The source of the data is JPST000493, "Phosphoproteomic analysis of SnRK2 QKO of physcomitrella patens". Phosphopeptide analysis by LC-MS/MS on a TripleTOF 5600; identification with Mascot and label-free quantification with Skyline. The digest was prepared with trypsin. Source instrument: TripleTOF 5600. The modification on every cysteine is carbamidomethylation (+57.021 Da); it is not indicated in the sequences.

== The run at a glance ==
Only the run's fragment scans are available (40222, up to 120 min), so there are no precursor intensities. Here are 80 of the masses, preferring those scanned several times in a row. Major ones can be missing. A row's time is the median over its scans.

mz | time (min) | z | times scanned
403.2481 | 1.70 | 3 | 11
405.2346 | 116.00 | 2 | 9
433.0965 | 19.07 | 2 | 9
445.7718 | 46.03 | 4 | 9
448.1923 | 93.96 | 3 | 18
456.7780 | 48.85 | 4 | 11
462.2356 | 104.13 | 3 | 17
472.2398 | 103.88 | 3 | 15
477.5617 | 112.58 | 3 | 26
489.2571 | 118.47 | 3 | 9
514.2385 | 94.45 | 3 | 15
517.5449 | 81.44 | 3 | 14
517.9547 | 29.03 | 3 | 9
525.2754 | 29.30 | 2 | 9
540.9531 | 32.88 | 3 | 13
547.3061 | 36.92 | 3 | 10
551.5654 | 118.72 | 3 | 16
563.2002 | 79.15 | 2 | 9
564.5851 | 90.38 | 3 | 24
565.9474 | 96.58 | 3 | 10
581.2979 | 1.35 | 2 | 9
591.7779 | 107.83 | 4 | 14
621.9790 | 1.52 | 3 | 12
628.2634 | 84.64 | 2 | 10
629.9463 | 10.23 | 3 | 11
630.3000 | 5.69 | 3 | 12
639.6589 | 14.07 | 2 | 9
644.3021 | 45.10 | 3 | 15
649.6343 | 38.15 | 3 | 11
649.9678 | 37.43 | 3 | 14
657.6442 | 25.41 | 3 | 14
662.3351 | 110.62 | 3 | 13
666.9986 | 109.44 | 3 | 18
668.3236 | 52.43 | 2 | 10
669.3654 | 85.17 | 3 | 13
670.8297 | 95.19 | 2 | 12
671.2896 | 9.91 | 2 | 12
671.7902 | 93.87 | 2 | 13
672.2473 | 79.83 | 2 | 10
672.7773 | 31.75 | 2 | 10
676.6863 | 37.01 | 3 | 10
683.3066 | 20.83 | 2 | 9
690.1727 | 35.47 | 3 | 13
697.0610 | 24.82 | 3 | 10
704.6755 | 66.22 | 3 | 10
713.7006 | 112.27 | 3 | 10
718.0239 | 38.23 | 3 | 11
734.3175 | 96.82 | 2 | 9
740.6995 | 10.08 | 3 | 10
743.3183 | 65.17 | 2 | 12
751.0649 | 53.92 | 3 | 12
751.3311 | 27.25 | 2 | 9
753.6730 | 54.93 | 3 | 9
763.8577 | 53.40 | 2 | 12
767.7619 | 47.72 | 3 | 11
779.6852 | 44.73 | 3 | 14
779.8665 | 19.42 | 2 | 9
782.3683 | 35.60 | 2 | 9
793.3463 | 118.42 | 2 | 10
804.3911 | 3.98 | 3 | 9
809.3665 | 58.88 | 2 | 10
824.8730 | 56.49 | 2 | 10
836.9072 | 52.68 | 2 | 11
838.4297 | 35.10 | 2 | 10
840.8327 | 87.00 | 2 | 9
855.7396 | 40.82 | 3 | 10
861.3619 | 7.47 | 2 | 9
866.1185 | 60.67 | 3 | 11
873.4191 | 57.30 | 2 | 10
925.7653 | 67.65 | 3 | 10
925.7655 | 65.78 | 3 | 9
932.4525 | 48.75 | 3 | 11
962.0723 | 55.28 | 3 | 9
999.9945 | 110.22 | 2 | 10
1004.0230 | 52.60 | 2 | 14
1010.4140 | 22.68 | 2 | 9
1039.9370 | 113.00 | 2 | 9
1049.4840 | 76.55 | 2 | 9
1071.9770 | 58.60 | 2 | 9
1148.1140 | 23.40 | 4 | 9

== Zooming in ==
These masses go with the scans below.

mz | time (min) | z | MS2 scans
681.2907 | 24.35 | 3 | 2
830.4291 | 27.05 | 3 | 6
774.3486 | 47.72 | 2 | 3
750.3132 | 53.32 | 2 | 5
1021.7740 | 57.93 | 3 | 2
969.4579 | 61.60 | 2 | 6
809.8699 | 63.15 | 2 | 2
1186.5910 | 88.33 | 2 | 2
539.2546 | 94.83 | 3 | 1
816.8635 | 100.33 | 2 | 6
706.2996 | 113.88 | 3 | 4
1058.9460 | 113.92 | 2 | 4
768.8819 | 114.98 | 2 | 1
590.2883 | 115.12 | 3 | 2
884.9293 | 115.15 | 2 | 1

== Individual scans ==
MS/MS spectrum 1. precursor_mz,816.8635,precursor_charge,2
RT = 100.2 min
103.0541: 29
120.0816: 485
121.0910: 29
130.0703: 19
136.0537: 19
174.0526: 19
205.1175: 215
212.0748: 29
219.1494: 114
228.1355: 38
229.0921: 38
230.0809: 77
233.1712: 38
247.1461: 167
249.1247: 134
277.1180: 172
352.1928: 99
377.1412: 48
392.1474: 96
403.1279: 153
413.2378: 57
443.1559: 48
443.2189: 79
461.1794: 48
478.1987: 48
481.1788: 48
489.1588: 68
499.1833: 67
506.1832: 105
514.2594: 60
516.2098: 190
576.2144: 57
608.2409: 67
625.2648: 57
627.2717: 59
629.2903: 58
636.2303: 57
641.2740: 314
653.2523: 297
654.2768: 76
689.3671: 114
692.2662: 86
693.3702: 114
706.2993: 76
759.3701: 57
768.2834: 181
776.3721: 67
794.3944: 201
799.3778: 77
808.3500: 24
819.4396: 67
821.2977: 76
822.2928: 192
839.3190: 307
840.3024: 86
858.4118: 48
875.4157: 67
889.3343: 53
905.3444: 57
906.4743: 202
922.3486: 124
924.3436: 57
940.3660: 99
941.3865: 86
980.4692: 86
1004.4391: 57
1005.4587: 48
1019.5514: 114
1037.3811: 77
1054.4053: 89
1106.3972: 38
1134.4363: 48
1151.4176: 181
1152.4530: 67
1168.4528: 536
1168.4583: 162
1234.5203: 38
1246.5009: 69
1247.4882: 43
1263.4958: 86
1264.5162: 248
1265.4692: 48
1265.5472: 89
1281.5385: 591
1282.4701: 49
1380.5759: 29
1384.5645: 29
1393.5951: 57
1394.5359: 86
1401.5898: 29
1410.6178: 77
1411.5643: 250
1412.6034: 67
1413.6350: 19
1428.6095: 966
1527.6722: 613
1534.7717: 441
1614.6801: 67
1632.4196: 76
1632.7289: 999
Matched peaks:
Imm-F	120.0816
y2	205.1175
internal-FV-CO	219.1494
internal-NL	228.1355
internal-NN	229.0921
internal-FV	247.1461
a2	249.1247
b2	277.1180
y3	352.1928
b3	392.1474
b4-NH3	489.1588
b4	506.1832
a5	625.2648
b5-NH3	636.2303
b5	653.2523
b6	768.2834
y7	794.3944
p-NH3++	808.3500
b7-H2O	821.2977
b7-NH3	822.2928
b7	839.3190
b8-H2O	922.3486
b8	940.3660
y9	980.4692
b9-NH3	1037.3811
b9	1054.4053
b10-NH3	1151.4176
b10	1168.4528
b11-NH3	1264.5162
b11	1281.5385
b12-H2O	1410.6178
b12-NH3	1411.5643
b12	1428.6095
b13	1527.6722
Candidate: FEDNFDATNNLFVS 99%

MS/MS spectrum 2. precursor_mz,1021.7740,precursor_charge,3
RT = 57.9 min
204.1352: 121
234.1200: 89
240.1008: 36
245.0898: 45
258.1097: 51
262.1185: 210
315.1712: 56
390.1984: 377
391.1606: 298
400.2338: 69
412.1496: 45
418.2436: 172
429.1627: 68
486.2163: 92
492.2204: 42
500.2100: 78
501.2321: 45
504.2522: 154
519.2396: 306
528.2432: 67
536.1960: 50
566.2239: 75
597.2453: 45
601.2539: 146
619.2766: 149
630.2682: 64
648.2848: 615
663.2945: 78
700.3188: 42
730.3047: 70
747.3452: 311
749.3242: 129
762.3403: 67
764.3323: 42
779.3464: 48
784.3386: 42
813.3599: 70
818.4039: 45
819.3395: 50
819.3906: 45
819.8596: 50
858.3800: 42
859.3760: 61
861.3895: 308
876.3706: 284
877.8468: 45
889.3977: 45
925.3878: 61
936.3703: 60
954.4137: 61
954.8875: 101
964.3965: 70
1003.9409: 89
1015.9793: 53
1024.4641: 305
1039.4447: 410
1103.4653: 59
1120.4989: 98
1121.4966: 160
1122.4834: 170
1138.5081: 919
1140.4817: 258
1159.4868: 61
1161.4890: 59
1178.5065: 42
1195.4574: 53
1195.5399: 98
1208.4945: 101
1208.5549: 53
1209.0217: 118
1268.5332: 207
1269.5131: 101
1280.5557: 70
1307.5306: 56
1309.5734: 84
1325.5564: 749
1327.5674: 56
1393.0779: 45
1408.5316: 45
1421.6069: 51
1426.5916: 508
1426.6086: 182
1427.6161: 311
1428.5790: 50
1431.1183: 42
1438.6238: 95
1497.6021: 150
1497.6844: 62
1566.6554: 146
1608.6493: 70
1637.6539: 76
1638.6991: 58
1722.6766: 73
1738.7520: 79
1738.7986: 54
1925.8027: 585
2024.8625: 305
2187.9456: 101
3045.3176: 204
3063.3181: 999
Matched peaks:
y2	204.1352
a2	234.1200
internal-QE-H2O	240.1008
b2-NH3	245.0898
internal-QE	258.1097
b2	262.1185
y3-H2O	315.1712
y4	390.1984
b3	391.1606
y5-H2O	501.2321
b4	504.2522
y5	519.2396
b5-H2O	601.2539
b5	619.2766
y6-H2O	630.2682
y6	648.2848
b6-NH3	730.3047
b6	747.3452
y14++	749.3242
y15++	813.3599
y8	861.3895
b7	876.3706
y18-H2O++	954.4137
y18-NH3++	954.8875
y19-H2O++	1003.9409
y9	1024.4641
b8	1039.4447
b9-H2O	1120.4989
b9-NH3	1121.4966
b9	1138.5081
b10-NH3	1178.5065
b10	1195.5399
y11	1268.5332
y23++	1280.5557
y12-H2O	1307.5306
b11	1309.5734
y12	1325.5564
y25-NH3++	1393.0779
b12-NH3	1421.6069
y13	1426.5916
b12	1438.6238
b13	1566.6554
y15-NH3	1608.6493
b15	1738.7520
y18	1925.8027
y19	2024.8625
y20	2187.9456
p	3063.3181
Candidate: NFELDQEYVGNEQATGEDYNVEEGEGK 99%

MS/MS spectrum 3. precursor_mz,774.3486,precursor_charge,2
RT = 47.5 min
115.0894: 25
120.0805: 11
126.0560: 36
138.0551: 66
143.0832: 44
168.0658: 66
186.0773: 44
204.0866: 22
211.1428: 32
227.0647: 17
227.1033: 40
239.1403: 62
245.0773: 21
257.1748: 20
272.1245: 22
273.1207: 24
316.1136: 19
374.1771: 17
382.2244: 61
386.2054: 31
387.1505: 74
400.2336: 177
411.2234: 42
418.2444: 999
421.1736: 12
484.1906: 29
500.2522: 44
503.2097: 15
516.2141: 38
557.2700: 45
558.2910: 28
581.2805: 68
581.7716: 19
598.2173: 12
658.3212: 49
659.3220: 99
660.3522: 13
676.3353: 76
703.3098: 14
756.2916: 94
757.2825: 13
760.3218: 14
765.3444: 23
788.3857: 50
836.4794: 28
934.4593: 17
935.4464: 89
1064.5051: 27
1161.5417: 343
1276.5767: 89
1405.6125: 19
Matched peaks:
Imm-F	120.0805
b2	143.0832
b3	272.1245
internal-AED	316.1136
b4	387.1505
y3	411.2234
y4	558.2910
y9++	581.2805
y11++	703.3098
b7	760.3218
p-H2O++	765.3444
y6	788.3857
y7	935.4464
y8	1064.5051
y9	1161.5417
y10	1276.5767
y11	1405.6125
Candidate: AAEDPEFETFYTK 99%

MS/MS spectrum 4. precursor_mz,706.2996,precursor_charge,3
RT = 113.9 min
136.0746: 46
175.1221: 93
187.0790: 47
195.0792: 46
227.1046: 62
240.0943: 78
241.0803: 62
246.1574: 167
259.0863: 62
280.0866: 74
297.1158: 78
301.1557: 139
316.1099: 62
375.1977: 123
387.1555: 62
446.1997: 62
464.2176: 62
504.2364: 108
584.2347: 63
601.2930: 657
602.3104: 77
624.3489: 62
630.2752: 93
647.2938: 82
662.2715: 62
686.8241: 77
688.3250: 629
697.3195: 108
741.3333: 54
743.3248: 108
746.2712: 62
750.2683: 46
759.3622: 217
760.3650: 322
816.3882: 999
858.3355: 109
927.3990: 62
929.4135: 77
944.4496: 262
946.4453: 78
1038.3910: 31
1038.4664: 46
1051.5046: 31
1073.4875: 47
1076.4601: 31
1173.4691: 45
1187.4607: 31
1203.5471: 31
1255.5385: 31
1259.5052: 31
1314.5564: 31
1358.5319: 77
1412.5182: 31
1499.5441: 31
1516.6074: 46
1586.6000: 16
Matched peaks:
Imm-Y	136.0746
y1	175.1221
internal-PE	227.1046
y2	246.1574
y5++	301.1557
y3	375.1977
internal-EEQ	387.1555
b4-H2O	446.1997
b4	464.2176
y4	504.2364
y5	601.2930
y12++	630.2752
y13++	686.8241
y6	688.3250
y7	759.3622
b7-H3PO4	760.3650
y8	816.3882
b7	858.3355
y9-NH3	927.3990
y9	944.4496
b9-H3PO4	946.4453
y10	1073.4875
b10	1173.4691
b11-H3PO4	1203.5471
b12	1358.5319
b13-NH3	1412.5182
b14-NH3	1499.5441
b14	1516.6074
Candidate: VYSNS(ph)NLGEEQGASPEEAR 65% / VYS(ph)NSNLGEEQGASPEEAR 35%

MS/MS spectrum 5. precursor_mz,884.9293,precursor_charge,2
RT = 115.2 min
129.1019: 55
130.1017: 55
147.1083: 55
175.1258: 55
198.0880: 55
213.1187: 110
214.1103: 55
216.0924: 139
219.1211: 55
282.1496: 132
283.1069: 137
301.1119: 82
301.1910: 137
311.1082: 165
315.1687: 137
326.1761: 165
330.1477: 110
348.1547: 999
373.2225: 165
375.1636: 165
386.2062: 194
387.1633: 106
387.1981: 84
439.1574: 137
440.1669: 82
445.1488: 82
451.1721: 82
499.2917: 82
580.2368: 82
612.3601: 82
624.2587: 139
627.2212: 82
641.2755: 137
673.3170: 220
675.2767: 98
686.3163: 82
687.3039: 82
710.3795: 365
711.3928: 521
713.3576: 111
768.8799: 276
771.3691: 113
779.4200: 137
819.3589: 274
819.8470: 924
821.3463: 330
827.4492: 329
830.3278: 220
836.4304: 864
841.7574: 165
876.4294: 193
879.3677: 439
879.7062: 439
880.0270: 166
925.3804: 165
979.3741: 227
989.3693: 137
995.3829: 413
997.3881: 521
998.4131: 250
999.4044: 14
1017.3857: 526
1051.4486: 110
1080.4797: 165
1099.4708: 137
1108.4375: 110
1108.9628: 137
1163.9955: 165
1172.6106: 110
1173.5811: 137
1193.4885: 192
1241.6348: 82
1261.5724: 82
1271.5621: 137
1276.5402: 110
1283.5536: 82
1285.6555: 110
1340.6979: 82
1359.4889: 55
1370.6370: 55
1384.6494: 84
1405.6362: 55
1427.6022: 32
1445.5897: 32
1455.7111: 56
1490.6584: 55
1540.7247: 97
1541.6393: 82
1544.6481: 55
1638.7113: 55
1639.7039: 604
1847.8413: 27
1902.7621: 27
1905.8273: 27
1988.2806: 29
Matched peaks:
b2-H2O	198.0880
b3	315.1687
y3	373.2225
b4	386.2062
b5	499.2917
y14-NH3++	768.8799
p-NH3++	876.4294
Candidate: TNVALLS(ph)KDDATSPTR 85%

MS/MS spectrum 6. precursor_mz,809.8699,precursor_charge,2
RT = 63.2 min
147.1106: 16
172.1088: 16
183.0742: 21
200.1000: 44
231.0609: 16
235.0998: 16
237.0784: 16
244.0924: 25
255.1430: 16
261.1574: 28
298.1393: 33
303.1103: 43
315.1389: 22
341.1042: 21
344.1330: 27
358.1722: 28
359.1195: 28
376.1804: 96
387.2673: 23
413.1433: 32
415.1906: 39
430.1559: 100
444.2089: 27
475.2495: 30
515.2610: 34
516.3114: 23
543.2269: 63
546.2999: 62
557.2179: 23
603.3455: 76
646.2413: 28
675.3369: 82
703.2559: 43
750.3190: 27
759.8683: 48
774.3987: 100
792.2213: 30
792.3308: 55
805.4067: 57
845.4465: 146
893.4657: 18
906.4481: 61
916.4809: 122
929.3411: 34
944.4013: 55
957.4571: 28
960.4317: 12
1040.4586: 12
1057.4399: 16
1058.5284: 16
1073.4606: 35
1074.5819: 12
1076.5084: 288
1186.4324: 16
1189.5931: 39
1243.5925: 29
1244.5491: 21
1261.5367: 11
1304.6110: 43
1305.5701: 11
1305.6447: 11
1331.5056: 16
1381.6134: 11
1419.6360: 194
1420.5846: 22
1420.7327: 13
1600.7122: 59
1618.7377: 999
Matched peaks:
y1	147.1106
a2	172.1088
b2-NH3	183.0742
b2	200.1000
y3	261.1574
internal-CAA	303.1103
y4-H2O	358.1722
internal-QDD	359.1195
y4	376.1804
b4	430.1559
y5	475.2495
y7	675.3369
y8	774.3987
y9	845.4465
y10	916.4809
b9	944.4013
b10	1073.4606
y11	1076.5084
y12	1189.5931
y13	1304.6110
y14	1419.6360
p	1618.7377
Candidate: AQDDICAAVEAVDGGK 99%

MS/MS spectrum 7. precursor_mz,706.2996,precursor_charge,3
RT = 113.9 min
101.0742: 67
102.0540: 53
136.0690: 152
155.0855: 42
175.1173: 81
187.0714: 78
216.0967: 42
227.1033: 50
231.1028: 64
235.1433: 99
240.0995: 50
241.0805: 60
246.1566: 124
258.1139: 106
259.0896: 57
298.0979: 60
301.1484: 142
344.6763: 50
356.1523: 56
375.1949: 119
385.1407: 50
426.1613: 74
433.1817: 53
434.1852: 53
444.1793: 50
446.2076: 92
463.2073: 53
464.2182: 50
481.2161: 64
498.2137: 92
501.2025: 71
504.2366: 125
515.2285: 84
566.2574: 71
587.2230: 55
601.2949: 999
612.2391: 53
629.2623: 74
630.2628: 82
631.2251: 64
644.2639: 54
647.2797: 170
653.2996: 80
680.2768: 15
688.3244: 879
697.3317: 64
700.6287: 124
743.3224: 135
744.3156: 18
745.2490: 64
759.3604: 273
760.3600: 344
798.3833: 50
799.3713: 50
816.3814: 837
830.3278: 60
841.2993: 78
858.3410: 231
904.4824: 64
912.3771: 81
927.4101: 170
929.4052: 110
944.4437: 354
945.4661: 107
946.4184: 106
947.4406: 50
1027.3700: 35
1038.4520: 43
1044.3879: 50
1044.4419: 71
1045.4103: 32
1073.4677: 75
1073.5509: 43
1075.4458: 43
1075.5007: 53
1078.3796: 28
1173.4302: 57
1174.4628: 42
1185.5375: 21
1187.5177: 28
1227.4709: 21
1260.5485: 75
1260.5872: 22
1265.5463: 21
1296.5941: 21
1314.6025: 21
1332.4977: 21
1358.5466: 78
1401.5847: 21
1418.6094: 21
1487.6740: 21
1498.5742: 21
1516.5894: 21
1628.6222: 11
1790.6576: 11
Matched peaks:
Imm-E	102.0540
y1	175.1173
internal-GE	187.0714
internal-GAS	216.0967
internal-PE	227.1033
a2	235.1433
internal-EE-H2O	241.0805
y2	246.1566
internal-EE	259.0896
y5++	301.1484
y3	375.1949
b4-H3PO4	446.2076
y9-NH3++	464.2182
y4	504.2366
y5	601.2949
b6-H3PO4	647.2797
y6	688.3244
p-NH3+++	700.6287
b6	745.2490
y7	759.3604
b7-H3PO4	760.3600
y8-H2O	798.3833
y8-NH3	799.3713
y8	816.3814
b7-NH3	841.2993
b7	858.3410
y9-NH3	927.4101
y9	944.4437
b9-H3PO4	946.4184
b9-NH3	1027.3700
b9	1044.3879
y10	1073.4677
b10	1173.4302
b12-H3PO4	1260.5485
b12	1358.5466
b14-H3PO4	1418.6094
b14-H2O	1498.5742
b14	1516.5894
Candidate: VYS(ph)NSNLGEEQGASPEEAR 50% / VYSNS(ph)NLGEEQGASPEEAR 50%

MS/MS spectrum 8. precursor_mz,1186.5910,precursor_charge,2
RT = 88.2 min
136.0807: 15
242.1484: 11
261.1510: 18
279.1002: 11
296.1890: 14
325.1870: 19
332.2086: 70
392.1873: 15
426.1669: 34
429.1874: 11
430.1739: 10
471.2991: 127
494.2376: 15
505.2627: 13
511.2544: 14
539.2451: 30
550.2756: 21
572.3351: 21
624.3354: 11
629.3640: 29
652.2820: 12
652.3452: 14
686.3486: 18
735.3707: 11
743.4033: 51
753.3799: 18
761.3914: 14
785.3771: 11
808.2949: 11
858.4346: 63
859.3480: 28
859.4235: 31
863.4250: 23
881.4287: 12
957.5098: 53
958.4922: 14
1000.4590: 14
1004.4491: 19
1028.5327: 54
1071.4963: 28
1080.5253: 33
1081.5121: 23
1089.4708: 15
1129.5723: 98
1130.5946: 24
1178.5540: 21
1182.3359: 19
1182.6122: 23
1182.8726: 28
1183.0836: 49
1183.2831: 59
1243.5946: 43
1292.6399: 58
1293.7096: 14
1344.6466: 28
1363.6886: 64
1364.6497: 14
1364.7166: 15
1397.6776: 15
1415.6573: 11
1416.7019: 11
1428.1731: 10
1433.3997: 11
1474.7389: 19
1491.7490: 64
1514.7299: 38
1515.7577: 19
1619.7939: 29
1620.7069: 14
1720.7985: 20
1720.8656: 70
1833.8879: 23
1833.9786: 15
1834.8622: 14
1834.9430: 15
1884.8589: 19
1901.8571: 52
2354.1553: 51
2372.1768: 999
Matched peaks:
y2	261.1510
internal-PIN	325.1870
b3	426.1669
y4	471.2991
internal-DYIL	505.2627
a4	511.2544
b4	539.2451
y5	572.3351
a5	624.3354
y6	629.3640
b5	652.3452
b6-H2O	735.3707
y7	743.4033
b6	753.3799
y8	858.4346
b7-H2O	863.4250
b7	881.4287
y9	957.5098
y10	1028.5327
b9	1080.5253
y11	1129.5723
b10	1243.5946
y12	1292.6399
b11	1344.6466
y13	1363.6886
b12-H2O	1397.6776
b12	1415.6573
y14-NH3	1474.7389
y14	1491.7490
b13	1514.7299
y15	1619.7939
y16	1720.8656
b17-NH3	1884.8589
b17	1901.8571
p	2372.1768
Candidate: FDYILTQQAYTAVDNGTPINK 99%

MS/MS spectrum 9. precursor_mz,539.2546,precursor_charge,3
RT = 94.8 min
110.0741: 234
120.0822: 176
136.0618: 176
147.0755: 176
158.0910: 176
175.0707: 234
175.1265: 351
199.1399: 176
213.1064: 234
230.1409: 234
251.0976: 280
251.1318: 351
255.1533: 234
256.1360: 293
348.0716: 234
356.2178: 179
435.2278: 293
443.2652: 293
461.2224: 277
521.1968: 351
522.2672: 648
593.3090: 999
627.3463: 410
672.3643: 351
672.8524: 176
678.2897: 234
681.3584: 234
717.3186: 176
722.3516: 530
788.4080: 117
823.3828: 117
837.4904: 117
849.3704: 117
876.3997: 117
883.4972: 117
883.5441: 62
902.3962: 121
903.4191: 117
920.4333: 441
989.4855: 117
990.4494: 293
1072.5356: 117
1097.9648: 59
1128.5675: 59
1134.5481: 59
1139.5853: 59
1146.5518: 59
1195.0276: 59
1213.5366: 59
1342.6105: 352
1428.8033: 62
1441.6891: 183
Matched peaks:
y1-NH3	158.0910
y3	435.2278
y4	522.2672
y5	593.3090
y12-H2O++	672.3643
y12-NH3++	672.8524
b6-H2O	678.2897
y12++	681.3584
y6	722.3516
y7	823.3828
b8-H2O	876.3997
y8-NH3	903.4191
y8	920.4333
y9-H2O	989.4855
y9-NH3	990.4494
y10-NH3	1146.5518
Candidate: SS(ph)VVRSPTEASYPR 35% / SSVVRS(ph)PTEASYPR 35% / S(ph)SVVRSPTEASYPR 30%

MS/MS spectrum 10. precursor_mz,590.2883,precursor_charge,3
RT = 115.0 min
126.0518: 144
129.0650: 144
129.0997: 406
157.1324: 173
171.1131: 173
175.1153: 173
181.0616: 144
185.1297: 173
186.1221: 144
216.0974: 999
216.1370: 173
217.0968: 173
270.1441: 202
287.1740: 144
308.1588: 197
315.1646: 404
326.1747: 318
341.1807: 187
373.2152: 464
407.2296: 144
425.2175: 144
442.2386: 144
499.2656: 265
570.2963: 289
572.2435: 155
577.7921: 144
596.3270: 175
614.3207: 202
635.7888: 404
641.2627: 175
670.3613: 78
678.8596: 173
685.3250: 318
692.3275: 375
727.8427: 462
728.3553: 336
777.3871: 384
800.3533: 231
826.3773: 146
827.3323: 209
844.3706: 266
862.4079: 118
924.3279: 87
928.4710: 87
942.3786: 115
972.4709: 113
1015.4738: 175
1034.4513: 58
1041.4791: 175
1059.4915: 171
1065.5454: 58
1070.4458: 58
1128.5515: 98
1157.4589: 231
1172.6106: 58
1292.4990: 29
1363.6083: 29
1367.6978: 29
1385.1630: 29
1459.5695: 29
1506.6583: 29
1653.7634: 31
Matched peaks:
internal-AL-CO	157.1324
internal-VA	171.1131
internal-AL	185.1297
b2	216.0974
a3	287.1740
b3	315.1646
y3	373.2152
y4-H3PO4	442.2386
y6-H3PO4	614.3207
y11++	635.7888
y5	641.2627
y13-H3PO4++	678.8596
y12++	692.3275
y13++	727.8427
y14++	777.3871
y7	827.3323
y8-H3PO4	844.3706
y8-H2O	924.3279
y9-H3PO4	972.4709
y10-H3PO4	1059.4915
y9	1070.4458
Candidate: TNVALLSKDDATS(ph)PTR 98%

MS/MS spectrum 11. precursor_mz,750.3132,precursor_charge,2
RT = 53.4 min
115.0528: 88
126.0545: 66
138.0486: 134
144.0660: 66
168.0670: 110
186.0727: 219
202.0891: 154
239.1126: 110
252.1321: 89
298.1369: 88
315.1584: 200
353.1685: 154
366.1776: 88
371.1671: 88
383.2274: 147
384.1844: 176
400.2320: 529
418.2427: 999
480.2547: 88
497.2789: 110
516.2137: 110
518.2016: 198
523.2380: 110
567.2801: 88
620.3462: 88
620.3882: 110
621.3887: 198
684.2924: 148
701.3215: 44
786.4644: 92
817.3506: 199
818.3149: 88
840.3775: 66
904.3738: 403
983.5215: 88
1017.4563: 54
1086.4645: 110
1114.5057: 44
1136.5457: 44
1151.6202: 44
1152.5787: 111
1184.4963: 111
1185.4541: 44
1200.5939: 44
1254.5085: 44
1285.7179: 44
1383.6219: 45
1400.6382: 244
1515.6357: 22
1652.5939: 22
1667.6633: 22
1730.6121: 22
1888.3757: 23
Matched peaks:
b3-NH3	298.1369
y3	371.1671
b4-H3PO4	384.1844
y4	518.2016
y7	817.3506
y8-CH4SO	840.3775
y8	904.3738
y9	1017.4563
Candidate: NSLS(ph)LSDALM(ox)HTN selected as M+1 70%

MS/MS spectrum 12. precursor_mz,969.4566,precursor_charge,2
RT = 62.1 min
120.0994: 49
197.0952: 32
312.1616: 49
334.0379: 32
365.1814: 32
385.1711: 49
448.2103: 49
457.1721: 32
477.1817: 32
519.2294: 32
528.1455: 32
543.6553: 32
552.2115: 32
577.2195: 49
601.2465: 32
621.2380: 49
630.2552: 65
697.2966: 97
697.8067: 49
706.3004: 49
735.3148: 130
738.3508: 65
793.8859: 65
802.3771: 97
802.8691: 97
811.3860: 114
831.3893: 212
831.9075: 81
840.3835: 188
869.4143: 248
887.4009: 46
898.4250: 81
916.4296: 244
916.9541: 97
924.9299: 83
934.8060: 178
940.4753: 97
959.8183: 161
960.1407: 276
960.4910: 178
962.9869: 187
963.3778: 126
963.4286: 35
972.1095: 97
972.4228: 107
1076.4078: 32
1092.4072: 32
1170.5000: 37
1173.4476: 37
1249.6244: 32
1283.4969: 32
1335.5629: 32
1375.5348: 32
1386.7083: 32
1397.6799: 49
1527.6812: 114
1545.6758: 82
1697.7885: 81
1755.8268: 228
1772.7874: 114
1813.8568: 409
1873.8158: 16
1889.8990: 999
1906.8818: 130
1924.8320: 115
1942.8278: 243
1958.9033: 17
Matched peaks: no ion series assigned
Candidate: not identified

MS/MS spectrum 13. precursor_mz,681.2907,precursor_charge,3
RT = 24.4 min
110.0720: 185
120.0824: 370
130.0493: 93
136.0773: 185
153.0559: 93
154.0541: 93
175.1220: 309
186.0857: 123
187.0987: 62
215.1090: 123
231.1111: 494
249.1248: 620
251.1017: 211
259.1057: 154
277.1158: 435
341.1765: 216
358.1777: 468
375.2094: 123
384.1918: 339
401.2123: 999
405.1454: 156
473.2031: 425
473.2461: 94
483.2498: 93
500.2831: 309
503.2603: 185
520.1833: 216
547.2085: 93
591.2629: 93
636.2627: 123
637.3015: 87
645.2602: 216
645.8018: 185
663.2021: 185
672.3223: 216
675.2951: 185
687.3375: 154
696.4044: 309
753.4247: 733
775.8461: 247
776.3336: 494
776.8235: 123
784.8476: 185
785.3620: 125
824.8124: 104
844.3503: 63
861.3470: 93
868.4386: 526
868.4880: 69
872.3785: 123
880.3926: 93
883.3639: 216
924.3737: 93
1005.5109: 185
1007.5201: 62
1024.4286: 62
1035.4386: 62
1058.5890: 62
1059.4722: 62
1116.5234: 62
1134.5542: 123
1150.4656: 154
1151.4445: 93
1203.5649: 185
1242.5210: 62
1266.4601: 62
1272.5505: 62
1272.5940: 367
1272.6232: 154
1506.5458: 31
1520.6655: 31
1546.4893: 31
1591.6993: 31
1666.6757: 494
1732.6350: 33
Matched peaks:
Imm-H	110.0720
Imm-F	120.0824
Imm-Y	136.0773
y1	175.1220
a2	249.1248
internal-YS	251.1017
b2-H2O	259.1057
b2	277.1158
b3-H2O	358.1777
y3-NH3	384.1918
y3	401.2123
b4-H2O	473.2031
y4-NH3	483.2498
y4	500.2831
y9++	503.2603
b5-H2O	636.2627
y12-H3PO4++	645.8018
y6	696.4044
y7	753.4247
y13++	776.3336
y14-H3PO4++	784.8476
y9	1005.5109
y10	1134.5542
y11-H3PO4	1203.5649
y14	1666.6757
Candidate: EFVDYSS(ph)EHDGPVVPER 60% / EFVDYS(ph)SEHDGPVVPER 35%

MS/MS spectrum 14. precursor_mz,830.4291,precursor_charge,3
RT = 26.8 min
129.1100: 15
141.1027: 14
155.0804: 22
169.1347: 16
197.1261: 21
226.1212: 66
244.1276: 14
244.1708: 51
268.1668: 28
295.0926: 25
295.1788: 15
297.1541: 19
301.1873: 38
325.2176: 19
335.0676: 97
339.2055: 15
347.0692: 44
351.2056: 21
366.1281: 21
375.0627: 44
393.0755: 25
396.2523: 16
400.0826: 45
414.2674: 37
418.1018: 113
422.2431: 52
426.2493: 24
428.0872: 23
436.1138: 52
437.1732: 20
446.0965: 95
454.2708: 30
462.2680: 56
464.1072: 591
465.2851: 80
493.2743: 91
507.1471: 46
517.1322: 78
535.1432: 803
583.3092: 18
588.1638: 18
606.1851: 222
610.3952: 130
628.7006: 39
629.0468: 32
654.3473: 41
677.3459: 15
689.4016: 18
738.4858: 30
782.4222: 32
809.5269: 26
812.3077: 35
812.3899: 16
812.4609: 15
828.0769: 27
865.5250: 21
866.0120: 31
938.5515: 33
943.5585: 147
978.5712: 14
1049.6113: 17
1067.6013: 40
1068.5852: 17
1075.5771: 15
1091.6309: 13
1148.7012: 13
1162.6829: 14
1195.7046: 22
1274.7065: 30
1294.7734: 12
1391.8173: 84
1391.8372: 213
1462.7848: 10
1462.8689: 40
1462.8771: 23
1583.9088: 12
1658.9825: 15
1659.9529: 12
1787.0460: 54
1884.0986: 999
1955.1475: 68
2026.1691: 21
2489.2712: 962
Matched peaks: no ion series assigned
Candidate: no reliable match

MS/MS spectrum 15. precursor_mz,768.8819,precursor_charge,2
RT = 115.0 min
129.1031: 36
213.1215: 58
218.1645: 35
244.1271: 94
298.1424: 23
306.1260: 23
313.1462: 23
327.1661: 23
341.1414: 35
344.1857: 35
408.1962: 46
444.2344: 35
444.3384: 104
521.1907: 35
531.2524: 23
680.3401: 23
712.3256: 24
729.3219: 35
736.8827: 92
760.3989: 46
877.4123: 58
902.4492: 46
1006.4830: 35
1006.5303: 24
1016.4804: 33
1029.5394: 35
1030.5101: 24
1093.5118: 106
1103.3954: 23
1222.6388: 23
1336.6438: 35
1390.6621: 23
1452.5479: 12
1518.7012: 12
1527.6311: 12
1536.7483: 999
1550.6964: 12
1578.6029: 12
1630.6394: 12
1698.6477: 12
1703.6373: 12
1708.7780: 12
Matched peaks:
y1-H2O	129.1031
y2-NH3	244.1271
b3-H2O	298.1424
y3	408.1962
p-CH4SO++	736.8827
b8	902.4492
y8	1006.4830
b9	1016.4804
y9	1093.5118
y11	1336.6438
b12	1390.6621
Candidate: LSDKSELENLM(ox)NK 99%

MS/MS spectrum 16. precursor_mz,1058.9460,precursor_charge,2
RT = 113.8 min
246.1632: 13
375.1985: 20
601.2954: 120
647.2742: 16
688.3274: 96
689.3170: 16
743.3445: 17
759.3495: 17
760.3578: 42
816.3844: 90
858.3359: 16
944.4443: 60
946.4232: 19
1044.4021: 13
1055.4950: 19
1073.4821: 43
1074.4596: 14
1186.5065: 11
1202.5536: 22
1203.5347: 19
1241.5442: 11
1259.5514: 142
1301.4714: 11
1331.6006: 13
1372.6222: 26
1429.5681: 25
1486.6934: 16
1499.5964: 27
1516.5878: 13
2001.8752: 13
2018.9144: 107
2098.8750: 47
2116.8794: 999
Matched peaks:
y3	375.1985
y5	601.2954
b6-H3PO4	647.2742
y6	688.3274
y7	759.3495
b7-H3PO4	760.3578
y8	816.3844
b7	858.3359
y9	944.4443
b9-H3PO4	946.4232
b9	1044.4021
y10	1073.4821
b11-H3PO4	1203.5347
y12-H2O	1241.5442
y12	1259.5514
b13-H3PO4	1331.6006
y13	1372.6222
b13	1429.5681
y14	1486.6934
b14	1516.5878
p	2116.8794
Candidate: VYSNS(ph)NLGEEQGASPEEAR 50% / VYS(ph)NSNLGEEQGASPEEAR 45%

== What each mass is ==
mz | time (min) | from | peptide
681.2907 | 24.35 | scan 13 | EFVDYSS(ph)EHDGPVVPER (site uncertain)
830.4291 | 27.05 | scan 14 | unknown
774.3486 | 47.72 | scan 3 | AAEDPEFETFYTK
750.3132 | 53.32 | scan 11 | NSLS(ph)LSDALM(ox)HTN selected as M+1 (uncertain)
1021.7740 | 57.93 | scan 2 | NFELDQEYVGNEQATGEDYNVEEGEGK
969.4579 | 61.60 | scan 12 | unknown
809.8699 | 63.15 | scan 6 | AQDDICAAVEAVDGGK
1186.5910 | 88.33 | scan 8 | FDYILTQQAYTAVDNGTPINK
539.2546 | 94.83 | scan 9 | SS(ph)VVRSPTEASYPR (site uncertain)
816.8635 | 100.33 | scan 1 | FEDNFDATNNLFVS
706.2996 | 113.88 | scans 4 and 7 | VYSNS(ph)NLGEEQGASPEEAR (site uncertain)
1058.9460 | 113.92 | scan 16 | VYSNS(ph)NLGEEQGASPEEAR (site uncertain)
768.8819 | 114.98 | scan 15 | LSDKSELENLM(ox)NK
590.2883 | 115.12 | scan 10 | TNVALLSKDDATS(ph)PTR
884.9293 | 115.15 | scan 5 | TNVALLS(ph)KDDATSPTR